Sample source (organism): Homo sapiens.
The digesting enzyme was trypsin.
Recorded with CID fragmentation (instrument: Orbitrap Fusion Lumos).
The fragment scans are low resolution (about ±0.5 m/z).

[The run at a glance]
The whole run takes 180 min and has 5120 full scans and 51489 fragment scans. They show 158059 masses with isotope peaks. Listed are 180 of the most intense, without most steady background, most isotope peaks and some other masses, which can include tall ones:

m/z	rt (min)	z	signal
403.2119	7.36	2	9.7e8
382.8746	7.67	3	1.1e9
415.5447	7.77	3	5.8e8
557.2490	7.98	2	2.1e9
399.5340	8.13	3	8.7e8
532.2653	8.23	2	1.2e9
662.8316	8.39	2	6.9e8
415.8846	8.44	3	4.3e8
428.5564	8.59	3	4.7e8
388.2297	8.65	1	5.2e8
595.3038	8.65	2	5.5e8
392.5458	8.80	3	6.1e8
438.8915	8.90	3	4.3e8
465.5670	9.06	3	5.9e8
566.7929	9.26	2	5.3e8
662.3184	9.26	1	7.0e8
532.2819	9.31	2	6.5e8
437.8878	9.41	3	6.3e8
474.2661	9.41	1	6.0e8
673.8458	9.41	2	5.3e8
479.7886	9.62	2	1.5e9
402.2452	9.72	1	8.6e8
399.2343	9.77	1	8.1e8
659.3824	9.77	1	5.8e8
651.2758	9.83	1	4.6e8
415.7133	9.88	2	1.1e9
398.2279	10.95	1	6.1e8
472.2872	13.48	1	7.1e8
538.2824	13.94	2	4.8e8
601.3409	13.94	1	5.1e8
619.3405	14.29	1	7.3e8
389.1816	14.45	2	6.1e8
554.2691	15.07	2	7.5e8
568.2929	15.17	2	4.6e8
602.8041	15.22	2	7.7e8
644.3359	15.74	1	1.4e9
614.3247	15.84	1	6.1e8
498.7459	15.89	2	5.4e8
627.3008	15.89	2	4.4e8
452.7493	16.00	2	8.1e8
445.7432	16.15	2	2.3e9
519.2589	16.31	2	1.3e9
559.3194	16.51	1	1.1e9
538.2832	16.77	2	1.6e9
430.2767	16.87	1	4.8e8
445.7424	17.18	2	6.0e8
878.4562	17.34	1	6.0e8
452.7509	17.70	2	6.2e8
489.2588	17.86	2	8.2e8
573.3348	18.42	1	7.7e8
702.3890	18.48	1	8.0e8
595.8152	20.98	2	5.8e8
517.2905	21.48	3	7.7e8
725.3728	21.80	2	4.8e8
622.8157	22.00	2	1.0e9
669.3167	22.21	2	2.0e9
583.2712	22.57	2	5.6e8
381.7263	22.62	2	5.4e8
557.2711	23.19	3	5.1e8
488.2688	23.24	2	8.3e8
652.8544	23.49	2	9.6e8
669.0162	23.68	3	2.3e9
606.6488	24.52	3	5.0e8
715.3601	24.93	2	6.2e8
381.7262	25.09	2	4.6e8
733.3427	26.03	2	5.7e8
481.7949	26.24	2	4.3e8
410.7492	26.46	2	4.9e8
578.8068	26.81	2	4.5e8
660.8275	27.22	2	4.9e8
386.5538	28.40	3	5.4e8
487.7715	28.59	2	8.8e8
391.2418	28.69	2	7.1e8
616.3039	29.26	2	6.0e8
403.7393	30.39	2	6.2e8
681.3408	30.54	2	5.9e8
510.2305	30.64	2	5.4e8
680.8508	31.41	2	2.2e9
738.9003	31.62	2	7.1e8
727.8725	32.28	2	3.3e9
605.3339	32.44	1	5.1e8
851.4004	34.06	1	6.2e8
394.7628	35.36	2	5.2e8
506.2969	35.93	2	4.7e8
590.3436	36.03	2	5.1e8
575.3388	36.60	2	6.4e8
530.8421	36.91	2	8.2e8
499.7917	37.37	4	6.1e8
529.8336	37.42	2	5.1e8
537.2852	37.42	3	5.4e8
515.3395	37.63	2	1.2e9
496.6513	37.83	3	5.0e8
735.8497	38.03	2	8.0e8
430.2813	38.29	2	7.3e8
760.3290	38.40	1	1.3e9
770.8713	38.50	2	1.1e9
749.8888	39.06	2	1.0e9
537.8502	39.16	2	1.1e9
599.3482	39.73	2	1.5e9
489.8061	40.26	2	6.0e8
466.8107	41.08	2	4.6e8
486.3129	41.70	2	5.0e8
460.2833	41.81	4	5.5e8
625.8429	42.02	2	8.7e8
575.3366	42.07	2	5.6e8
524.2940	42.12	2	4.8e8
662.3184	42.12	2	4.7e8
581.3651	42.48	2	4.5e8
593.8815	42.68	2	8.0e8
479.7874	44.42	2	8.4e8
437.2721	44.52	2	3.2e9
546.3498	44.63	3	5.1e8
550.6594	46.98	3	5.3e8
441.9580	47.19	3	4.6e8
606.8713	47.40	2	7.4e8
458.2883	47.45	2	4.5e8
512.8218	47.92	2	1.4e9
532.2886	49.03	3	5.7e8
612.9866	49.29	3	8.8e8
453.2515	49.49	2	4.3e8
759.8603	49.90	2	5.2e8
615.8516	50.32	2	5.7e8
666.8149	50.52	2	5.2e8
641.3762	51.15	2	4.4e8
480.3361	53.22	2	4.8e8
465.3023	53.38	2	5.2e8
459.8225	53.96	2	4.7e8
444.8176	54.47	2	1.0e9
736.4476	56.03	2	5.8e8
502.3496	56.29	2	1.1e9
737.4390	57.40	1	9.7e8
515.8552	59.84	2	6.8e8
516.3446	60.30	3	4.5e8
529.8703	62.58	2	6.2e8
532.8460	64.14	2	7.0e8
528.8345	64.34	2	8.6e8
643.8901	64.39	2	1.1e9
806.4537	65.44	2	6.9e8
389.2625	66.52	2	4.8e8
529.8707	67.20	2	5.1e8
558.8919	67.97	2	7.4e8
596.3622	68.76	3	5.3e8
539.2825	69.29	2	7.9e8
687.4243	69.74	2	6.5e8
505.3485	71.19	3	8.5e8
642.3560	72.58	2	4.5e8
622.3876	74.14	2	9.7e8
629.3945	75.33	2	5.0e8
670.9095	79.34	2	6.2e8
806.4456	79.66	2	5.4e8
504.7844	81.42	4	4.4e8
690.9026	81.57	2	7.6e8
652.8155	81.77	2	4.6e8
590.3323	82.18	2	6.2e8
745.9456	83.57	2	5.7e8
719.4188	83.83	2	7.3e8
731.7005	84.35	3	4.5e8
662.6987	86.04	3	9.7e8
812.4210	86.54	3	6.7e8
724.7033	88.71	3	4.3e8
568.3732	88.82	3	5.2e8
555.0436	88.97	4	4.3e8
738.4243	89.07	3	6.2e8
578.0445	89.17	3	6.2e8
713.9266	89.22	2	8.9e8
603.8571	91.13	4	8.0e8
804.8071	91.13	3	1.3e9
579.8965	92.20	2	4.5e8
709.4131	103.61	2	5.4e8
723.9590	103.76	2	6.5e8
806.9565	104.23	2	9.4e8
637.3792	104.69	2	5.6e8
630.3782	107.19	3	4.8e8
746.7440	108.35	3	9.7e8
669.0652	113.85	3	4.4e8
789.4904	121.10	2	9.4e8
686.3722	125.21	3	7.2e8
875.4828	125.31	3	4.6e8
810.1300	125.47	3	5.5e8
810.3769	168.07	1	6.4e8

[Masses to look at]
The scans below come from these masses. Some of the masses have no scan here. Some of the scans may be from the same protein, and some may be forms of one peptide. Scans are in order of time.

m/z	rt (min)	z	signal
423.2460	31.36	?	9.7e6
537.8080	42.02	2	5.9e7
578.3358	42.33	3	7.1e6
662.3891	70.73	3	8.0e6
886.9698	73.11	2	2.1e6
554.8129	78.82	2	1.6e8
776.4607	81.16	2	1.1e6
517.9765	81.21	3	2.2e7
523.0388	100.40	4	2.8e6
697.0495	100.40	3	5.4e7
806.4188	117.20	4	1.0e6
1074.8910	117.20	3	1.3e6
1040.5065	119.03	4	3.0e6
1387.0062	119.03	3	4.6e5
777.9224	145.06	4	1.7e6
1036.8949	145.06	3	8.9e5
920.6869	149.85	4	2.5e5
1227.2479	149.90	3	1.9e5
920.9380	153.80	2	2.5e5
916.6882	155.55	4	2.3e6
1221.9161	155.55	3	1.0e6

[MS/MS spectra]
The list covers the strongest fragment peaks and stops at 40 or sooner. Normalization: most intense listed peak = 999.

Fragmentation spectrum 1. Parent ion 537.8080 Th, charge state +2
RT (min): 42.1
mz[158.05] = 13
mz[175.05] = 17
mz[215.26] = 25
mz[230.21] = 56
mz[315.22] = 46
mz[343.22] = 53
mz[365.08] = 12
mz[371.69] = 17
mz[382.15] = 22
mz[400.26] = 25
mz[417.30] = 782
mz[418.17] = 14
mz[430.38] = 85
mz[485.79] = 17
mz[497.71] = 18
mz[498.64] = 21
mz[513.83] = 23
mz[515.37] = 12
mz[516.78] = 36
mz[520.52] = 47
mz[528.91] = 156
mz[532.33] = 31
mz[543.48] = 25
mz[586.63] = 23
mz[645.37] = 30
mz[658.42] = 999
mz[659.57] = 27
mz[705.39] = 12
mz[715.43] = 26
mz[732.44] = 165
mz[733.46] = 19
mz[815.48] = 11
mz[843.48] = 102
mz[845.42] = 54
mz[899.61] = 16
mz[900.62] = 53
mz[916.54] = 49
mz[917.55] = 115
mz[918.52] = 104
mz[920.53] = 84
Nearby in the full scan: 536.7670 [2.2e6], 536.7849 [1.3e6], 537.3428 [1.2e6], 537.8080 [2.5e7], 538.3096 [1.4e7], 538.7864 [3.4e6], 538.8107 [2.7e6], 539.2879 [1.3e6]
Sequences that fit: {"(+229.16)-LSLDGQGR": "99%"}
Source protein: Tetratricopeptide repeat protein 4 (TTC4, O95801)
Annotation: 417.30 [y4]; 532.33 [y5]; 645.37 [y6]; 732.44 [y7]; 430.38 [b2]; 543.48 [b3]; 658.42 [b4]; 843.48 [b6]; 900.62 [b7]; 215.26 [y2-NH3]; 400.26 [y4-NH3]; 528.91 [precursor-H2O²⁺]; 418.17 [y4 13C]; 659.57 [b4 13C]; 733.46 [y7 13C]

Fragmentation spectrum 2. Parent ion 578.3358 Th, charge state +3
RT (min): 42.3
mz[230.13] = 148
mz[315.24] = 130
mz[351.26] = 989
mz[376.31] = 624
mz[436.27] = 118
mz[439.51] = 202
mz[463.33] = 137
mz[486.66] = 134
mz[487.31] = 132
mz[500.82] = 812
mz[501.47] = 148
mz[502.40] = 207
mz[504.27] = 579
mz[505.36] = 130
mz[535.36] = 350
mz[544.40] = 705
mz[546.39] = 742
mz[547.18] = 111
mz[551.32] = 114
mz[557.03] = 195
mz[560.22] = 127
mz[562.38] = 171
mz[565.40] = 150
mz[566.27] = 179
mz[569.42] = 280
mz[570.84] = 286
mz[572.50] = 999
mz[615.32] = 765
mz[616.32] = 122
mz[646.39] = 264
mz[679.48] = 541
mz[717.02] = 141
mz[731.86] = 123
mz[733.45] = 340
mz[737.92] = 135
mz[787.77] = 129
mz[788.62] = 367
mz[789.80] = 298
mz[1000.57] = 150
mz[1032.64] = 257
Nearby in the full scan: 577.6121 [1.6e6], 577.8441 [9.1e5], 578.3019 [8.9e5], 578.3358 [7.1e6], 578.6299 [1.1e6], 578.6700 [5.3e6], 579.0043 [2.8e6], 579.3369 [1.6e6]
Sequences that fit: {"(+229.16)-LRSDAVESAAQK(+229.16)": "99%"}
Source protein: Probable RNA polymerase II nuclear localization protein SLC7A6OS (SLC7A6OS, Q96CW6)
Annotation: 376.31 [y1]; 504.27 [y2]; 646.39 [y4]; 733.45 [y5]; 1032.64 [y8]; 351.26 [b4²⁺]; 436.27 [b6²⁺]; 1000.57 [b7]; 500.82 [b7²⁺]; 544.40 [b8²⁺]; 615.32 [b10²⁺]; 679.48 [b11²⁺]; 487.31 [y2-NH3]; 565.40 [y9-H2O²⁺]; 569.42 [b3-NH3]; 535.36 [b8-H2O²⁺]; 570.84 [b9-H2O²⁺]; 315.24 [a1]; 572.50 [precursor-H2O³⁺]; 505.36 [y2 13C]

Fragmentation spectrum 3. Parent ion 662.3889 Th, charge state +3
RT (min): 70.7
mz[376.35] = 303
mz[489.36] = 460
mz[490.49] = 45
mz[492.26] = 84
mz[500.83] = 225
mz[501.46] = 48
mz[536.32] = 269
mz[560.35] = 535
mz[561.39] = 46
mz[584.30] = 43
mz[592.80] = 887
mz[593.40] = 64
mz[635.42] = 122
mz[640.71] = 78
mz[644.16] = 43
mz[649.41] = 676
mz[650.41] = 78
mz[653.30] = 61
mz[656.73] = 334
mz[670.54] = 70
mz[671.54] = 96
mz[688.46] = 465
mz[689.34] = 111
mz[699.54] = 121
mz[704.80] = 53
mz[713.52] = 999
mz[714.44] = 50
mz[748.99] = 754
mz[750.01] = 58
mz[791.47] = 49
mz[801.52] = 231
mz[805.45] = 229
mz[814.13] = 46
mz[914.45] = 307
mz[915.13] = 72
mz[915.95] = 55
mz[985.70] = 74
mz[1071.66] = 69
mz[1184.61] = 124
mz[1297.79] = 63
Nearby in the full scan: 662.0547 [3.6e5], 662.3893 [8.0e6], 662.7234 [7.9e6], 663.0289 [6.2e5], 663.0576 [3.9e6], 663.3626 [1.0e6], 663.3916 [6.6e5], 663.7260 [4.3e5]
Sequences that fit: {"(+229.16)-ERNQNEALLQAIK(+229.16)": "99%"}
Source protein: Tetratricopeptide repeat protein 4 (TTC4, O95801)
Annotation: 376.35 [y1]; 489.36 [y2]; 560.35 [y3]; 688.46 [y4]; 801.52 [y5]; 914.45 [y6]; 985.70 [y7]; 814.13 [y12²⁺]; 500.83 [b6²⁺]; 1071.66 [b7]; 536.32 [b7²⁺]; 1184.61 [b8]; 592.80 [b8²⁺]; 1297.79 [b9]; 649.41 [b9²⁺]; 713.52 [b10²⁺]; 748.99 [b11²⁺]; 671.54 [y4-NH3]; 656.73 [precursor-H2O³⁺]; 490.49 [y2 13C]; 561.39 [y3 13C]; 689.34 [y4 13C]

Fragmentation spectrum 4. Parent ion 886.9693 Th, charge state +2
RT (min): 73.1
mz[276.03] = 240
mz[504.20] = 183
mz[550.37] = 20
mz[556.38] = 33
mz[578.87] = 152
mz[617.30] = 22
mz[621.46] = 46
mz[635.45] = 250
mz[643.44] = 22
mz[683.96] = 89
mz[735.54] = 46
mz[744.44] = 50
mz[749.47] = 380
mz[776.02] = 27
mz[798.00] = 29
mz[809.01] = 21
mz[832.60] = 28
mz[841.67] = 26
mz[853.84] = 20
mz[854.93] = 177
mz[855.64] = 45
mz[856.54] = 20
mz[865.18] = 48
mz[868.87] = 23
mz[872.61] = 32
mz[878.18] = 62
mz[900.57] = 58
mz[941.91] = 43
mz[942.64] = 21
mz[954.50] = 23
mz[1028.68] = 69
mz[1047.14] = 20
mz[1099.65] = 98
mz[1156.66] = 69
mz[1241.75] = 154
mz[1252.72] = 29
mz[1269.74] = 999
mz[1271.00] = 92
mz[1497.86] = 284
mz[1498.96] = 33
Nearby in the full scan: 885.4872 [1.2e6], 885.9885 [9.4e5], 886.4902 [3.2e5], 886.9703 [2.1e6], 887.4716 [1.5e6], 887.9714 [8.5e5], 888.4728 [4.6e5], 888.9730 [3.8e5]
Sequences that fit: {"(+229.16)-RAVSTGVQAGIPMPC(+57.02)": "99%"}
Source protein: 6-phosphogluconate dehydrogenase, decarboxylating (PGD, P52209)
Annotation: 276.03 [y2]; 504.20 [y4]; 617.30 [y5]; 556.38 [b3]; 643.44 [b4]; 744.44 [b5]; 900.57 [b7]; 1028.68 [b8]; 1099.65 [b9]; 1156.66 [b10]; 578.87 [b10²⁺]; 1269.74 [b11]; 635.45 [b11²⁺]; 683.96 [b12²⁺]; 1497.86 [b13]; 749.47 [b13²⁺]; 798.00 [b14²⁺]; 954.50 [y9-H2O]; 1252.72 [b11-NH3]; 872.61 [a7]; 1241.75 [a11]; 878.18 [precursor-H2O²⁺]; 1498.96 [b13 13C]

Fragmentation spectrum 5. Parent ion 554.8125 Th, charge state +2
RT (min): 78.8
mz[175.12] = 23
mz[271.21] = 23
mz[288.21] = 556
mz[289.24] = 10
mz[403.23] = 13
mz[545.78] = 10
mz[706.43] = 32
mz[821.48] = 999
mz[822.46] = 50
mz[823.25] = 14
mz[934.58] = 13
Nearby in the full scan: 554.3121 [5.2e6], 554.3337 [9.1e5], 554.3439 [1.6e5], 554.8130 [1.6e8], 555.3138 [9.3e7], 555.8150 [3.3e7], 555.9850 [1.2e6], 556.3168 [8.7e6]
Sequences that fit: {"(+229.16)-SFLEDIR": "98%"}
Source protein: 6-phosphogluconate dehydrogenase, decarboxylating (PGD, P52209)
Annotation: 175.12 [y1]; 288.21 [y2]; 403.23 [y3]; 706.43 [b4]; 821.48 [b5]; 934.58 [b6]; 271.21 [y2-NH3]; 822.46 [b5 13C]

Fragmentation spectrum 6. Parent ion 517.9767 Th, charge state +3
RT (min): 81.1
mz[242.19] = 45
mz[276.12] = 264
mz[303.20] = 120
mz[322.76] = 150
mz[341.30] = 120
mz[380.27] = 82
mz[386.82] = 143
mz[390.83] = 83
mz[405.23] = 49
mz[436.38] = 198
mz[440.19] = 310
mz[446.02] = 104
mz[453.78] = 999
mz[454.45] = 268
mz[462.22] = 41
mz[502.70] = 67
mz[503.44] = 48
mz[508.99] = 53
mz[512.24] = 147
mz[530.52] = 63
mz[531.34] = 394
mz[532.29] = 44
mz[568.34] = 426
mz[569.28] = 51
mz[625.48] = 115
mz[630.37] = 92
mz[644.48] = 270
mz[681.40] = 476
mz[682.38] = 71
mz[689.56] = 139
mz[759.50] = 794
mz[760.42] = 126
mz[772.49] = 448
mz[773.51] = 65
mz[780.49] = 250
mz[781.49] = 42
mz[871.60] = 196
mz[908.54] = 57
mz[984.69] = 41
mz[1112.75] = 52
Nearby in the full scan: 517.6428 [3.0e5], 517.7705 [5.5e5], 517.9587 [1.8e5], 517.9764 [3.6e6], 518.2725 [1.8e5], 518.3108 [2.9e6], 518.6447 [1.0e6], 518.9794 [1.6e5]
Sequences that fit: {"(+229.16)-STLLQVLQHQR": "99%"}
Source protein: Tetratricopeptide repeat protein 4 (TTC4, O95801)
Annotation: 303.20 [y2]; 440.19 [y3]; 568.34 [y4]; 681.40 [y5]; 780.49 [y6]; 390.83 [y6²⁺]; 908.54 [y7]; 531.34 [b3]; 644.48 [b4]; 322.76 [b4²⁺]; 772.49 [b5]; 386.82 [b5²⁺]; 871.60 [b6]; 436.38 [b6²⁺]; 984.69 [b7]; 1112.75 [b8]; 625.48 [b9²⁺]; 689.56 [b10²⁺]; 503.44 [a3]; 341.30 [y5²⁺ or y8³⁺]; 512.24 [precursor-H2O³⁺]; 532.29 [b3 13C]; 569.28 [y4 13C]; 682.38 [y5 13C]; 773.51 [b5 13C]; 781.49 [y6 13C]

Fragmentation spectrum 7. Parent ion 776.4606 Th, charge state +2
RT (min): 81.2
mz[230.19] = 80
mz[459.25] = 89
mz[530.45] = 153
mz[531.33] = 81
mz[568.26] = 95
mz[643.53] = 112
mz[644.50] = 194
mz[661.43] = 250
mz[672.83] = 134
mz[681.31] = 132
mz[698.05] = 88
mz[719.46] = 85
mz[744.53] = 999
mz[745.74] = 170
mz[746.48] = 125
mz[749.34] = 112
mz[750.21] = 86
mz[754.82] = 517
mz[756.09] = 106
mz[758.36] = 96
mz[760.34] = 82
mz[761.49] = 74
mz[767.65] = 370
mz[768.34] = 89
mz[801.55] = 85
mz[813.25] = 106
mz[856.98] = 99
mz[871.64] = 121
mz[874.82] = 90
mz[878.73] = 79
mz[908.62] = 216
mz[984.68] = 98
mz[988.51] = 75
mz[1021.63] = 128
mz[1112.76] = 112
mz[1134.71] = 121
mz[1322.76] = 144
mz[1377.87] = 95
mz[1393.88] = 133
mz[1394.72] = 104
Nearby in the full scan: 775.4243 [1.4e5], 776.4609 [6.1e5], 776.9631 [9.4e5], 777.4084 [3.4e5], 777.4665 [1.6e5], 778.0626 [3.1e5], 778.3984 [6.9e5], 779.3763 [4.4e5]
Same neutral mass as scan 6, in a different charge state and at about the same time. The peaks in common include scan 6's b4, b6, b7, b8, y4, y5 and y7.
Sequences that fit: {"(+229.16)-STLLQVLQHQR": "99%"}
Source protein: Tetratricopeptide repeat protein 4 (TTC4, O95801)
Annotation: 568.26 [y4]; 681.31 [y5]; 908.62 [y7]; 1021.63 [y8]; 1134.71 [y9]; 644.50 [b4]; 871.64 [b6]; 984.68 [b7]; 1112.76 [b8]; 1377.87 [b10]; 744.53 [a5]; 767.65 [precursor-H2O²⁺]

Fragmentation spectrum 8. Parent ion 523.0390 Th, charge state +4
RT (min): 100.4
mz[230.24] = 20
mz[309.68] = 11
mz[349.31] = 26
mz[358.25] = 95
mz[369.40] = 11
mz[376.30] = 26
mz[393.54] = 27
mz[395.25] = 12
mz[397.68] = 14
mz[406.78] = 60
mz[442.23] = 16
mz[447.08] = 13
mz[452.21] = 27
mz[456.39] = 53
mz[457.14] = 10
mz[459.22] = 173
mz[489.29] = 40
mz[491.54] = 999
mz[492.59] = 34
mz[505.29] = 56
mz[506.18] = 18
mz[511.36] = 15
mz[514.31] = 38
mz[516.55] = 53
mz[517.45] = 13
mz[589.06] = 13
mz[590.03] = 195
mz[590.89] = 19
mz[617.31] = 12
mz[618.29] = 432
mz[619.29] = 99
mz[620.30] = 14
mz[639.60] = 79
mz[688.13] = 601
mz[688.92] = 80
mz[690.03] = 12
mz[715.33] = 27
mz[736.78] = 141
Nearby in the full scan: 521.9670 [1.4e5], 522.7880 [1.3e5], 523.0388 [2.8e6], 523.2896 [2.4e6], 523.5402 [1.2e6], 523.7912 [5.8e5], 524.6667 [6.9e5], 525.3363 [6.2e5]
Sequences that fit: {"(+229.16)-GSDEPPVFLEIHYK(+229.16)": "99%"}
Source protein: Cytosol aminopeptidase (LAP3, P28838)
Annotation: 376.30 [y1]; 516.55 [y6²⁺]; 590.03 [y7²⁺]; 639.60 [y8²⁺]; 688.13 [y9²⁺]; 459.22 [y9³⁺]; 736.78 [y10²⁺]; 491.54 [y10³⁺]; 489.29 [b3]; 618.29 [b4]; 715.33 [b5]; 456.39 [b7²⁺]; 358.25 [y1-H2O or b5²⁺]; 619.29 [b4 13C]

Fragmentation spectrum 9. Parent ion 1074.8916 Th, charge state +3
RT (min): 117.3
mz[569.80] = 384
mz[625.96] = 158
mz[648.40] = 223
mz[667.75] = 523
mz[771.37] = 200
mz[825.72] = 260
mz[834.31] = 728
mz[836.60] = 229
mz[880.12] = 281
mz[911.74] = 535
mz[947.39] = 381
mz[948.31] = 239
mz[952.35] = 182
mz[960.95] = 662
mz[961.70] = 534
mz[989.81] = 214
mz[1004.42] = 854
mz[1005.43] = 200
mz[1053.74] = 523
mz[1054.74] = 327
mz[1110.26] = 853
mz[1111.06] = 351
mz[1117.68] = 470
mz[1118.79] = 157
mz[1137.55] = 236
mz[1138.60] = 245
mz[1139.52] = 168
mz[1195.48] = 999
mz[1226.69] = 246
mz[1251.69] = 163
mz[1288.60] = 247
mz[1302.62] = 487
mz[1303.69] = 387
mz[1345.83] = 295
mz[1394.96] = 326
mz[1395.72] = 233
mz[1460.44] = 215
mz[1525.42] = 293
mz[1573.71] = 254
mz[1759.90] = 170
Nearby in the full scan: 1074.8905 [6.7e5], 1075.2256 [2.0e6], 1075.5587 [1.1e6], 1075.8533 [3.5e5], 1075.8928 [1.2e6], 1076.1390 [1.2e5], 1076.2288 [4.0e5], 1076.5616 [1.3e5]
Sequences that fit: {"(+229.16)-SHSTEPGLVLTLGQGDVGQLGLGENVMER": "99%"}
Source protein: Regulator of chromosome condensation (RCC1, P18754)
Annotation: 648.40 [y5]; 834.31 [y7]; 947.39 [y8]; 1004.42 [y9]; 1117.68 [y10]; 1302.62 [y12]; 1573.71 [y15]; 880.12 [y17²⁺]; 1226.69 [y24²⁺]; 771.37 [b5]; 1137.55 [b9]; 569.80 [b9²⁺]; 625.96 [b10²⁺]; 825.72 [b14²⁺]; 911.74 [b16²⁺]; 960.95 [b17²⁺]; 989.81 [b18²⁺]; 1053.74 [b19²⁺]; 1110.26 [b20²⁺]; 1138.60 [b21²⁺]; 1195.48 [b22²⁺]; 1288.60 [b24²⁺]; 1394.96 [b26²⁺]; 1460.44 [b27²⁺]; 948.31 [y8 13C]; 1005.43 [y9 13C]; 1118.79 [y10 13C]; 1303.69 [y12 13C]

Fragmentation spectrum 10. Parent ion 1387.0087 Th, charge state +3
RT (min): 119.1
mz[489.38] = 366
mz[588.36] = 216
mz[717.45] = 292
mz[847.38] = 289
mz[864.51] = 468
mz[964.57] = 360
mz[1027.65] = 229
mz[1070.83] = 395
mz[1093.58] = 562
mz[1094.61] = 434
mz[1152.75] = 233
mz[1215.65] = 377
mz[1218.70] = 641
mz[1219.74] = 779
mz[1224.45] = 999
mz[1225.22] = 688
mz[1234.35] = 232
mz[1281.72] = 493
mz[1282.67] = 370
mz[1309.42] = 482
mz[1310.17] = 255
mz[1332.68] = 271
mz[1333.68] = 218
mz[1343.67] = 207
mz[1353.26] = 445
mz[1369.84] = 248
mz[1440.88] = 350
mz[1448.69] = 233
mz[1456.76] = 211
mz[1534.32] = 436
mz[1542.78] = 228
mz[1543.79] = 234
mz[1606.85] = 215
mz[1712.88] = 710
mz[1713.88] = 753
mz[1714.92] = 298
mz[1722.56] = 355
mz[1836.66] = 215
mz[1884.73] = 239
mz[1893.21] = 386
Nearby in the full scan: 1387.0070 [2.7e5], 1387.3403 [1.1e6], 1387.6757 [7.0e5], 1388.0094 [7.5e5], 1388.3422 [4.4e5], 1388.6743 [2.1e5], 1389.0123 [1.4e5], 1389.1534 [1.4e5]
Sequences that fit: {"(+229.16)-YGSLNSLESTSSSGIGSYSTQMSGTDNPEQFEVLK(+229.16)": "90%"}
Source protein: Brefeldin A-inhibited guanine nucleotide-exchange protein 1 (ARFGEF1, Q9Y6D6)
Annotation: 489.38 [y2]; 588.36 [y3]; 717.45 [y4]; 864.51 [y5]; 1218.70 [y8]; 1332.68 [y9]; 1070.83 [y17²⁺]; 1224.45 [y20²⁺]; 1309.42 [y22²⁺]; 964.57 [b7]; 1093.58 [b8]; 1281.72 [b10]; 1542.78 [b13]; 1712.88 [b15]; 1234.35 [b22²⁺]; 1343.67 [y23-H2O²⁺]; 847.38 [y13²⁺ or y5-NH3]; 1094.61 [b8 13C]; 1282.67 [b10 13C]; 1333.68 [y9 13C]; 1543.79 [b13 13C]; 1713.88 [b15 13C]

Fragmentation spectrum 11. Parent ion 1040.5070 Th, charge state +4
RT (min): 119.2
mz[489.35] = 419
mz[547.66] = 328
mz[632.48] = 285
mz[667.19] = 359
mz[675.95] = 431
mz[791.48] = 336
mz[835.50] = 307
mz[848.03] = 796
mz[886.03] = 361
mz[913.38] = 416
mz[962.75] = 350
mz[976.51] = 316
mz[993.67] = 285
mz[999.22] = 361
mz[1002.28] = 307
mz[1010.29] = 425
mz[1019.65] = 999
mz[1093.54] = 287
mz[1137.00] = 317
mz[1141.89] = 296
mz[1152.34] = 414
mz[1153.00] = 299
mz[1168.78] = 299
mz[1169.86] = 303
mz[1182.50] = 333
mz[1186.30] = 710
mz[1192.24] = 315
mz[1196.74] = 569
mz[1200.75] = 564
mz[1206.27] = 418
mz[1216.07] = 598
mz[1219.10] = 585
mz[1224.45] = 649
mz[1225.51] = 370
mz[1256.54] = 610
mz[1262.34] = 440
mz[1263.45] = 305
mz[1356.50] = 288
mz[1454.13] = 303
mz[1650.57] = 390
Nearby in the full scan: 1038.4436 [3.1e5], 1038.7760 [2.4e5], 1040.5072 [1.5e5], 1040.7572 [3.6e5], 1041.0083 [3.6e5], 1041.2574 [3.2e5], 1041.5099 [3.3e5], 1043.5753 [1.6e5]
Same neutral mass as scan 10, at another charge and at about the same time. Shared peaks include scan 10's b8, y2 and y20²⁺.
Sequences that fit: {"(+229.16)-YGSLNSLESTSSSGIGSYSTQMSGTDNPEQFEVLK(+229.16)": "60%", "other": "40%"}
Source protein: Brefeldin A-inhibited guanine nucleotide-exchange protein 1 (ARFGEF1, Q9Y6D6), if the peptide is right
Annotation: 489.35 [y2]; 976.51 [y15²⁺]; 1152.34 [y18²⁺]; 1224.45 [y20²⁺]; 1093.54 [b8]; 1168.78 [b21²⁺]; 1356.50 [b25²⁺]; 632.48 [b4-H2O or b10-H2O²⁺]

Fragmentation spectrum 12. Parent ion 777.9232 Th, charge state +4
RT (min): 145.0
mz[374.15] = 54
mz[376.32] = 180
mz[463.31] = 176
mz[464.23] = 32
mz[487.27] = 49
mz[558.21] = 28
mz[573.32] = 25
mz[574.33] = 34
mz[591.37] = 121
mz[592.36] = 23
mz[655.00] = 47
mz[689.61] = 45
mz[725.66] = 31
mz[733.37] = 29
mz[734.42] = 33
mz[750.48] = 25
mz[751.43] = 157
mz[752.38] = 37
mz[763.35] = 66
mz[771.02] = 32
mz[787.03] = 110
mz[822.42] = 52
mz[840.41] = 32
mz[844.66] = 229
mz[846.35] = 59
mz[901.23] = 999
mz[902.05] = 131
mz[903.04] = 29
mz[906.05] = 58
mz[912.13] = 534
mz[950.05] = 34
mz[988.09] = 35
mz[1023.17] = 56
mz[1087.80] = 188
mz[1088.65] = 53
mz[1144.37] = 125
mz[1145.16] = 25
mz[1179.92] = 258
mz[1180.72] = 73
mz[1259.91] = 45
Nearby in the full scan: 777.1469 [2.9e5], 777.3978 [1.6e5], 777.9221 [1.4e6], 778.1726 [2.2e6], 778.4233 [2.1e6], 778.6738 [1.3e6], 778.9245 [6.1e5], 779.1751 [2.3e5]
Sequences that fit: {"(+229.16)-TNFIEADK(+229.16)YFLPFELAC(+57.02)QSK(+229.16)": "99%"}
Source protein: Brefeldin A-inhibited guanine nucleotide-exchange protein 1 (ARFGEF1, Q9Y6D6)
Annotation: 376.32 [y1]; 463.31 [y2]; 591.37 [y3]; 751.43 [y4]; 822.42 [y5]; 655.00 [y9²⁺]; 592.36 [b3]; 689.61 [b8²⁺]; 771.02 [b9²⁺]; 844.66 [b10²⁺]; 901.23 [b11²⁺]; 1023.17 [b13²⁺]; 1087.80 [b14²⁺]; 1144.37 [b15²⁺]; 1179.92 [b16²⁺]; 912.13 [b19³⁺]; 573.32 [y3-H2O]; 733.37 [y4-H2O]; 734.42 [y4-NH3]; 464.23 [y2 13C]; 752.38 [y4 13C]

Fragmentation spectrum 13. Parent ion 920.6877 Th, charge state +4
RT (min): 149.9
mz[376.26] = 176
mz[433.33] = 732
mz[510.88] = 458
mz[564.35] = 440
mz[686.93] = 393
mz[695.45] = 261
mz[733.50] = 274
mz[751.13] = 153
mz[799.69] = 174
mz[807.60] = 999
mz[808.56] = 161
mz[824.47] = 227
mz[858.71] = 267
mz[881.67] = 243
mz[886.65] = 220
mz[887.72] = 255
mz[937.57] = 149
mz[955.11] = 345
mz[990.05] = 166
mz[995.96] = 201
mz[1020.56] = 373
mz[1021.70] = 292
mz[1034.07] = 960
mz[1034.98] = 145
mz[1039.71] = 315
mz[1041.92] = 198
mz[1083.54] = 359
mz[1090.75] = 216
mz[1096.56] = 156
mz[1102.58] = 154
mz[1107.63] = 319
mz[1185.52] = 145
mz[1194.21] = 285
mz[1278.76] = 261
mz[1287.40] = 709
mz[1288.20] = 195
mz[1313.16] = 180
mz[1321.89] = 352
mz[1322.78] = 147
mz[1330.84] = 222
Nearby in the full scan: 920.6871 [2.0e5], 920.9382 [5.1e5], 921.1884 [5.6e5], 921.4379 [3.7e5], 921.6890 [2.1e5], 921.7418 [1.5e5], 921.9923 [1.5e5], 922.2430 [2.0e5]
Sequences that fit: {"(+229.16)-VFAWGM(+15.99)GTNYQLGTGQDEDAWSPVEMMGK(+229.16)": "90%"}
Source protein: Regulator of chromosome condensation (RCC1, P18754)
Annotation: 376.26 [y1]; 433.33 [y2]; 564.35 [y3]; 695.45 [y4]; 824.47 [y5]; 1020.56 [y7]; 510.88 [y7²⁺]; 1107.63 [y8]; 955.11 [y15²⁺]; 1034.07 [y17²⁺]; 1090.75 [y18²⁺]; 733.50 [b4]; 937.57 [b6]; 686.93 [b10²⁺]; 751.13 [b11²⁺]; 807.60 [b12²⁺]; 886.65 [b14²⁺]; 1194.21 [b20²⁺]; 1287.40 [b21²⁺]; 1330.84 [b22²⁺]; 1321.89 [b22-H2O²⁺]; 1021.70 [y7 13C]

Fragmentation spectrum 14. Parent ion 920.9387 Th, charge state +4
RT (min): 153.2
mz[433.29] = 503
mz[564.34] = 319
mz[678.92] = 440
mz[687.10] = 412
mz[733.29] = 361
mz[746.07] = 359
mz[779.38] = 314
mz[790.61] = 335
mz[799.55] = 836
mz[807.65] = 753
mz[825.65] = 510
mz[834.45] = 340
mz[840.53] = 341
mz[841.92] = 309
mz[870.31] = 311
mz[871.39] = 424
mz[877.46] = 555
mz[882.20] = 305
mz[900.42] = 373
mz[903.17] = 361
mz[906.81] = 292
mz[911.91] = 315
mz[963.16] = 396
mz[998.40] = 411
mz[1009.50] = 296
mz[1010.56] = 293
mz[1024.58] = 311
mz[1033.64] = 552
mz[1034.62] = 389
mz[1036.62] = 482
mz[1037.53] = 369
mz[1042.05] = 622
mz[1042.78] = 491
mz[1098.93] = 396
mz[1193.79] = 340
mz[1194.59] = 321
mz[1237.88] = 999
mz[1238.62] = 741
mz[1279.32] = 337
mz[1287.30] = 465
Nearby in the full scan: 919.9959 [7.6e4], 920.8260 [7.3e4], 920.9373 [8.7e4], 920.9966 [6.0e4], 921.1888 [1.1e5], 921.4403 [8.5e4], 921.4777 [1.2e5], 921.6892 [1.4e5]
Sequences that fit: {"(+229.16)-VFAWGMGTNYQLGTGQDEDAWSPVEM(+15.99)MGK(+229.16) with an M+1 precursor": "75%", "(+229.16)-VFAWGMGTNYQLGTGQDEDAWSPVEMM(+15.99)GK(+229.16) with an M+1 precursor": "10%"}
The doubt is over which residue is modified.
Source protein: Regulator of chromosome condensation (RCC1, P18754)
Annotation for the first candidate: 433.29 [y2]; 564.34 [y3]; 840.53 [y5]; 1036.62 [y7]; 963.16 [y15²⁺]; 1042.05 [y17²⁺]; 1098.93 [y18²⁺]; 733.29 [b4]; 790.61 [b5]; 1193.79 [b9]; 906.81 [b15²⁺]; 1279.32 [b21²⁺]; 1037.53 [y7 13C]

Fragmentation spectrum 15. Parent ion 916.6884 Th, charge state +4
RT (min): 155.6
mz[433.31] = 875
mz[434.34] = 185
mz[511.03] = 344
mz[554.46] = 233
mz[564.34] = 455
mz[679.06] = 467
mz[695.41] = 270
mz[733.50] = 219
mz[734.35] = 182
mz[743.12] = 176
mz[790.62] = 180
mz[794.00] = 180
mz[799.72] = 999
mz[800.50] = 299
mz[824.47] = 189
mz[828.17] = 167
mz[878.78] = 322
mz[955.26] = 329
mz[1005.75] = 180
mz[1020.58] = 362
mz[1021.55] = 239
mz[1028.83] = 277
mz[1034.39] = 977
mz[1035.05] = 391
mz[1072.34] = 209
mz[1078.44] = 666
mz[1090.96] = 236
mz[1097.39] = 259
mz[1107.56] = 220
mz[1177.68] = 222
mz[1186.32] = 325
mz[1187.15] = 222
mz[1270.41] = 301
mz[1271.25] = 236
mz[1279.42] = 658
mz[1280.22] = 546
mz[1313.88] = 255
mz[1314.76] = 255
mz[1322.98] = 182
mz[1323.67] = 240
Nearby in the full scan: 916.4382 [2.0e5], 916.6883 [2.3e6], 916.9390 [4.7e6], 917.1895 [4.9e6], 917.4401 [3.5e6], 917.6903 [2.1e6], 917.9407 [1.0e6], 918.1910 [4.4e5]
Against scan 13, this peptide measures about 16.00 Da lighter. Recurring here: scan 13's y4, y5, y7, y7²⁺, y8, y15²⁺, y17²⁺ and y18²⁺. Moved by the same mass, divided by the ion's charge: that scan's b10²⁺ to 679.06, b11²⁺ to 743.12, b14²⁺ to 878.78, b20²⁺ to 1186.32, b21²⁺ to 1279.42.
Sequences that fit: {"(+229.16)-VFAWGMGTNYQLGTGQDEDAWSPVEMMGK(+229.16)": "90%"}
Source protein: Regulator of chromosome condensation (RCC1, P18754)
Annotation: 433.31 [y2]; 564.34 [y3]; 695.41 [y4]; 824.47 [y5]; 1020.58 [y7]; 511.03 [y7²⁺]; 1107.56 [y8]; 554.46 [y8²⁺]; 955.26 [y15²⁺]; 1005.75 [y16²⁺]; 1034.39 [y17²⁺]; 1090.96 [y18²⁺]; 733.50 [b4]; 790.62 [b5]; 679.06 [b10²⁺]; 743.12 [b11²⁺]; 828.17 [b13²⁺]; 878.78 [b14²⁺]; 1028.83 [b17²⁺]; 1186.32 [b20²⁺]; 1279.42 [b21²⁺]; 1322.98 [b22²⁺]; 1270.41 [b21-H2O²⁺]; 1313.88 [b22-H2O²⁺]; 434.34 [y2 13C]; 1021.55 [y7 13C]

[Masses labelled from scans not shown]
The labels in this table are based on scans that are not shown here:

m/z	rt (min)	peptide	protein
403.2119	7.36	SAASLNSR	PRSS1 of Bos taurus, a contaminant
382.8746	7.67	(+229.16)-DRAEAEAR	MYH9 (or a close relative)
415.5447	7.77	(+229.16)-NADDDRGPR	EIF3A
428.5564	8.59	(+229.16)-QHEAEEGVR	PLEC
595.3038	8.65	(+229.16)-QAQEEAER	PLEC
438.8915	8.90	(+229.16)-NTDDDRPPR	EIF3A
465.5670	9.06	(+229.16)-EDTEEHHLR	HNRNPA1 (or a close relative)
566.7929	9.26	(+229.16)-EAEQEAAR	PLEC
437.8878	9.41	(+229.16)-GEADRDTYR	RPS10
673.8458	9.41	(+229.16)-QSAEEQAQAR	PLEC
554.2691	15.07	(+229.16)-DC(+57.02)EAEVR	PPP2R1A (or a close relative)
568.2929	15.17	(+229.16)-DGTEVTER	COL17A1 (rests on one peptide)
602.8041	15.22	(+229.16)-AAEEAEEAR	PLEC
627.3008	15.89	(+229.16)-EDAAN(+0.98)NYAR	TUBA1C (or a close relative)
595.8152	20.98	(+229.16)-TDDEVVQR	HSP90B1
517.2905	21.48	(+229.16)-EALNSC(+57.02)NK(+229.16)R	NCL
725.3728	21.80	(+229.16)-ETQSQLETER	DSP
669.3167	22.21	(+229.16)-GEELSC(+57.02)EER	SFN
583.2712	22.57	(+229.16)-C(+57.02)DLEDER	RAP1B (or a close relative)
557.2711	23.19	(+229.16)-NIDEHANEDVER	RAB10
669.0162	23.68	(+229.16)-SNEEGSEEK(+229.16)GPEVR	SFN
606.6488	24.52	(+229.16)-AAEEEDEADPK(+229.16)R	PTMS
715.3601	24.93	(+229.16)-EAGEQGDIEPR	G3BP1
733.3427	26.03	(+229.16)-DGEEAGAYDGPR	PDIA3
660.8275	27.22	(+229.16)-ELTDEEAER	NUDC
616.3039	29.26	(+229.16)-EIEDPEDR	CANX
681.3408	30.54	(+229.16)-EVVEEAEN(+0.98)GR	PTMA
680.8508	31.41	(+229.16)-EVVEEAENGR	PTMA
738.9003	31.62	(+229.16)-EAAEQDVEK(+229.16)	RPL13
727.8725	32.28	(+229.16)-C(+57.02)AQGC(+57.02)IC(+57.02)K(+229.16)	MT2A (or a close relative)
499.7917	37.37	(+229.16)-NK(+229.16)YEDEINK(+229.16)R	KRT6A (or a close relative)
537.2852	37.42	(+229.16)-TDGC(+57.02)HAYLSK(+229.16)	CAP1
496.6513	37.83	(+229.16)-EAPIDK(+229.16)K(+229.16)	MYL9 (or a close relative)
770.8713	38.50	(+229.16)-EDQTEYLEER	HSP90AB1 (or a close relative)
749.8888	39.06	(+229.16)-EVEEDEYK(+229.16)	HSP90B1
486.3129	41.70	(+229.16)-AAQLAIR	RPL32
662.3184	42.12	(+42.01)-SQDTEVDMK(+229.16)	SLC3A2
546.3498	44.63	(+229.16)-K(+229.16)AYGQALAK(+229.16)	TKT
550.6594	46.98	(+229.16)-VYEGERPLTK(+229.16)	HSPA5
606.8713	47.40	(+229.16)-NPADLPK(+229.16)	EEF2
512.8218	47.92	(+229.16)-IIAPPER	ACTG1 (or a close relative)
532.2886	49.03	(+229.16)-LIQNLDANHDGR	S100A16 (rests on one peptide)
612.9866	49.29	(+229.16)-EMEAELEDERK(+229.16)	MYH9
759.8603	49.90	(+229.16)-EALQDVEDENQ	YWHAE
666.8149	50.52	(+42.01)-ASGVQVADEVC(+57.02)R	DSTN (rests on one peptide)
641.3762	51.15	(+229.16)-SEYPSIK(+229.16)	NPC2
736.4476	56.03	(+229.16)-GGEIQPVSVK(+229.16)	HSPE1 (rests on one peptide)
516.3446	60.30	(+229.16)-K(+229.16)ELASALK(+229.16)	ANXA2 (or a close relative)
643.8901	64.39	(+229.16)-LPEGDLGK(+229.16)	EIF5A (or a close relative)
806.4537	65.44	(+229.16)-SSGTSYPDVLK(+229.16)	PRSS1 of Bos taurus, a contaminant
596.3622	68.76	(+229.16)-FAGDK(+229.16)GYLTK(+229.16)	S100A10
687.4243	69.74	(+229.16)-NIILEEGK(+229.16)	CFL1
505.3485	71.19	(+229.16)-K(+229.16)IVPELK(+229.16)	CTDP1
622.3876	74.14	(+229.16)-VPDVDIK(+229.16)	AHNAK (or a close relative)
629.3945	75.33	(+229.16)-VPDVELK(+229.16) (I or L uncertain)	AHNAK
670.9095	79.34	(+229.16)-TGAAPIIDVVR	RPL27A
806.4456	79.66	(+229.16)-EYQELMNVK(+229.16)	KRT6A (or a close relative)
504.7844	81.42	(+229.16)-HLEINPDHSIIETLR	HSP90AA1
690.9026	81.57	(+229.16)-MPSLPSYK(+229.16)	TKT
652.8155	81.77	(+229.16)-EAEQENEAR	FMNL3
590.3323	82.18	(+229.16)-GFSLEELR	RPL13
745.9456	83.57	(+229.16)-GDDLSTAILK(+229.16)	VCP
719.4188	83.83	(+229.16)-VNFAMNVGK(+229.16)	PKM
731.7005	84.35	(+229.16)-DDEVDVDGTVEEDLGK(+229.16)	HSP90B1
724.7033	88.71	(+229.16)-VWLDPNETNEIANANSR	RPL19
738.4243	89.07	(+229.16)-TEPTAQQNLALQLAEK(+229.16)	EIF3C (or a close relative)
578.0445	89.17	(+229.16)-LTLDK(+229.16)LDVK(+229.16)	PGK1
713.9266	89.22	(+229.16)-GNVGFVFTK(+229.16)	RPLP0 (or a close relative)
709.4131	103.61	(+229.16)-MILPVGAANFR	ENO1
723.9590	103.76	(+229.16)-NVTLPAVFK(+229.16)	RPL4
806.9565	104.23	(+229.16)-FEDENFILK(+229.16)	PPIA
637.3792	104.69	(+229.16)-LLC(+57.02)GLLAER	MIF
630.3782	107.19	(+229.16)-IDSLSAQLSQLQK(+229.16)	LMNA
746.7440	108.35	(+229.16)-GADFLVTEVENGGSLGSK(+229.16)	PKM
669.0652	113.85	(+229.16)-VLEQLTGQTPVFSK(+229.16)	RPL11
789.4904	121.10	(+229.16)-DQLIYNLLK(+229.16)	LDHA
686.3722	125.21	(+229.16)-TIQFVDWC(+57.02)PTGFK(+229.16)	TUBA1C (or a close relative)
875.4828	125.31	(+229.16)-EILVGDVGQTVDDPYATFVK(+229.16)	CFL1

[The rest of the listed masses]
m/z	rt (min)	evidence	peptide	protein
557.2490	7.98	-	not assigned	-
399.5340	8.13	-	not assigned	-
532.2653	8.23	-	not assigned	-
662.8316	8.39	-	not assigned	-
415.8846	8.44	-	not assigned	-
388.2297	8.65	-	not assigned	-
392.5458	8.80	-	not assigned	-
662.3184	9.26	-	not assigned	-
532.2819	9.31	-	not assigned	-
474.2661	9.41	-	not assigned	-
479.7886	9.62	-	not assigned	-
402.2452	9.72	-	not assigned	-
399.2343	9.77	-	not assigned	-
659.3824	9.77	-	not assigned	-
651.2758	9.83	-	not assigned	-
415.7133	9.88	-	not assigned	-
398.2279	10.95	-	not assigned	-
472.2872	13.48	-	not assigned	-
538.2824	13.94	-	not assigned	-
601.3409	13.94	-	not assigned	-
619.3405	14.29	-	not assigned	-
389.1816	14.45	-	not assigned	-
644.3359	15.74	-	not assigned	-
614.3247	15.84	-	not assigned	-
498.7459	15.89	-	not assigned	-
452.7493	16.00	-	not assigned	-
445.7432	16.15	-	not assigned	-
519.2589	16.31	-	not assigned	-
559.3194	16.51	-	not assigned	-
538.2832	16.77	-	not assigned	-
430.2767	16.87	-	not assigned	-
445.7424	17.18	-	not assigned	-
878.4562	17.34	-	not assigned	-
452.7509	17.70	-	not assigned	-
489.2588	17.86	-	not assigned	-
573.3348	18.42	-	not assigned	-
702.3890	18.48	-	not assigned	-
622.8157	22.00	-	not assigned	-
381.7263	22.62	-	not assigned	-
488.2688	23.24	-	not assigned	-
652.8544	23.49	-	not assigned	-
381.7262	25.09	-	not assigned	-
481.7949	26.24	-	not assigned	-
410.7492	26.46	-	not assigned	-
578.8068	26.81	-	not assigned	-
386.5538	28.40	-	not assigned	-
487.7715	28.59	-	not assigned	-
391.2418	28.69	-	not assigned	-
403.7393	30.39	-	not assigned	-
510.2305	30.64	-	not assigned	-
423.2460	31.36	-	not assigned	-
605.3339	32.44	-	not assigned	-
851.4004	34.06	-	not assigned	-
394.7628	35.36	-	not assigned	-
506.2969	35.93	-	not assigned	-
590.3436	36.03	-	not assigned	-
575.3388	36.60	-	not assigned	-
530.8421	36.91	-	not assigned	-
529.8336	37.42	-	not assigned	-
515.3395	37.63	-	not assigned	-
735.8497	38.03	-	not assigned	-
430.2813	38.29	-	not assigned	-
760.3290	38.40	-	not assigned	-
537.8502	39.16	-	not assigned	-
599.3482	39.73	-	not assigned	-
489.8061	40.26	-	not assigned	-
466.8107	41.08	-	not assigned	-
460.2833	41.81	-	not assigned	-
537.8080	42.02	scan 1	(+229.16)-LSLDGQGR	TTC4
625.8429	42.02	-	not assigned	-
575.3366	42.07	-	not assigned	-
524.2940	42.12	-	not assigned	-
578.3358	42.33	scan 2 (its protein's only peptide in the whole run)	(+229.16)-LRSDAVESAAQK(+229.16)	SLC7A6OS (rests on one peptide)
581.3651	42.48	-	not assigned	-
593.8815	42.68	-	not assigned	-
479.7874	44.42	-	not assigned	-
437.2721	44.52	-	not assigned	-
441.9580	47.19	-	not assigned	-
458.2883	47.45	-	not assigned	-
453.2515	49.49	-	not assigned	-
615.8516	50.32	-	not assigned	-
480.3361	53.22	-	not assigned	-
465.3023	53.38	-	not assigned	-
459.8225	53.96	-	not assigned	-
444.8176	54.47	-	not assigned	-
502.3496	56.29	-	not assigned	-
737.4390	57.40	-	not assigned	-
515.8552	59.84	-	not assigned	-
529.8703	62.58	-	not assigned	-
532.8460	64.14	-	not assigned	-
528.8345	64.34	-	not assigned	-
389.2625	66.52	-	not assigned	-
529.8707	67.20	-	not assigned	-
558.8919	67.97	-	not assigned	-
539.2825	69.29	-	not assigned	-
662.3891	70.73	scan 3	(+229.16)-ERNQNEALLQAIK(+229.16)	TTC4
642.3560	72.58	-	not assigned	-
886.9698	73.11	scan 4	(+229.16)-RAVSTGVQAGIPMPC(+57.02)	PGD
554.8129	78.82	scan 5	(+229.16)-SFLEDIR	PGD
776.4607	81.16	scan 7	(+229.16)-STLLQVLQHQR	TTC4
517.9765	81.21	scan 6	(+229.16)-STLLQVLQHQR	TTC4
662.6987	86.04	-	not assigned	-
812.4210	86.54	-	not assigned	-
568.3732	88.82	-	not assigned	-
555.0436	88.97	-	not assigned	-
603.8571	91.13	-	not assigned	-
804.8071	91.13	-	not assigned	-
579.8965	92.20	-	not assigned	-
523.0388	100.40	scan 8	(+229.16)-GSDEPPVFLEIHYK(+229.16)	LAP3
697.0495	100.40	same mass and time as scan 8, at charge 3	(+229.16)-GSDEPPVFLEIHYK(+229.16)	LAP3
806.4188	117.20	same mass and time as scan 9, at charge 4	(+229.16)-SHSTEPGLVLTLGQGDVGQLGLGENVMER	RCC1
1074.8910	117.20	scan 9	(+229.16)-SHSTEPGLVLTLGQGDVGQLGLGENVMER	RCC1
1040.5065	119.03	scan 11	(+229.16)-YGSLNSLESTSSSGIGSYSTQMSGTDNPEQFEVLK(+229.16) (uncertain)	ARFGEF1, if the peptide is right
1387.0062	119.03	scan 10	(+229.16)-YGSLNSLESTSSSGIGSYSTQMSGTDNPEQFEVLK(+229.16)	ARFGEF1
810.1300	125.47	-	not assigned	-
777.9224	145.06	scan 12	(+229.16)-TNFIEADK(+229.16)YFLPFELAC(+57.02)QSK(+229.16)	ARFGEF1
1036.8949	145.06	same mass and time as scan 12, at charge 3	(+229.16)-TNFIEADK(+229.16)YFLPFELAC(+57.02)QSK(+229.16)	ARFGEF1
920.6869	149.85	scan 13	(+229.16)-VFAWGM(+15.99)GTNYQLGTGQDEDAWSPVEMMGK(+229.16)	RCC1
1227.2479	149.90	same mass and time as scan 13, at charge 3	(+229.16)-VFAWGM(+15.99)GTNYQLGTGQDEDAWSPVEMMGK(+229.16)	RCC1
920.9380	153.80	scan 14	(+229.16)-VFAWGMGTNYQLGTGQDEDAWSPVEM(+15.99)MGK(+229.16) with an M+1 precursor (site uncertain)	RCC1
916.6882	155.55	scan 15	(+229.16)-VFAWGMGTNYQLGTGQDEDAWSPVEMMGK(+229.16)	RCC1
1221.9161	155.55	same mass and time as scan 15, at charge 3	(+229.16)-VFAWGMGTNYQLGTGQDEDAWSPVEMMGK(+229.16)	RCC1
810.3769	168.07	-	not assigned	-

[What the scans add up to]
- Scans 1, 3, 6 and 7: 3 peptides of Tetratricopeptide repeat protein 4 (TTC4, O95801). These scans cover residues 215-227, 266-273 and 344-354 of its 387 residues.
- Scans 4 and 5: 2 peptides of 6-phosphogluconate dehydrogenase, decarboxylating (PGD, P52209). These scans cover residues 318-324 and 408-422 of its 483 residues.
- Scans 9, 13, 14 and 15: 2 peptides of Regulator of chromosome condensation (RCC1, P18754). These scans cover residues 29-57 and 366-394 of its 421 residues.
- Scans 10 and 12: 2 peptides of Brefeldin A-inhibited guanine nucleotide-exchange protein 1 (ARFGEF1, Q9Y6D6). These scans cover residues 72-91 and 662-696 of its 1849 residues. Scan 11 may belong here too.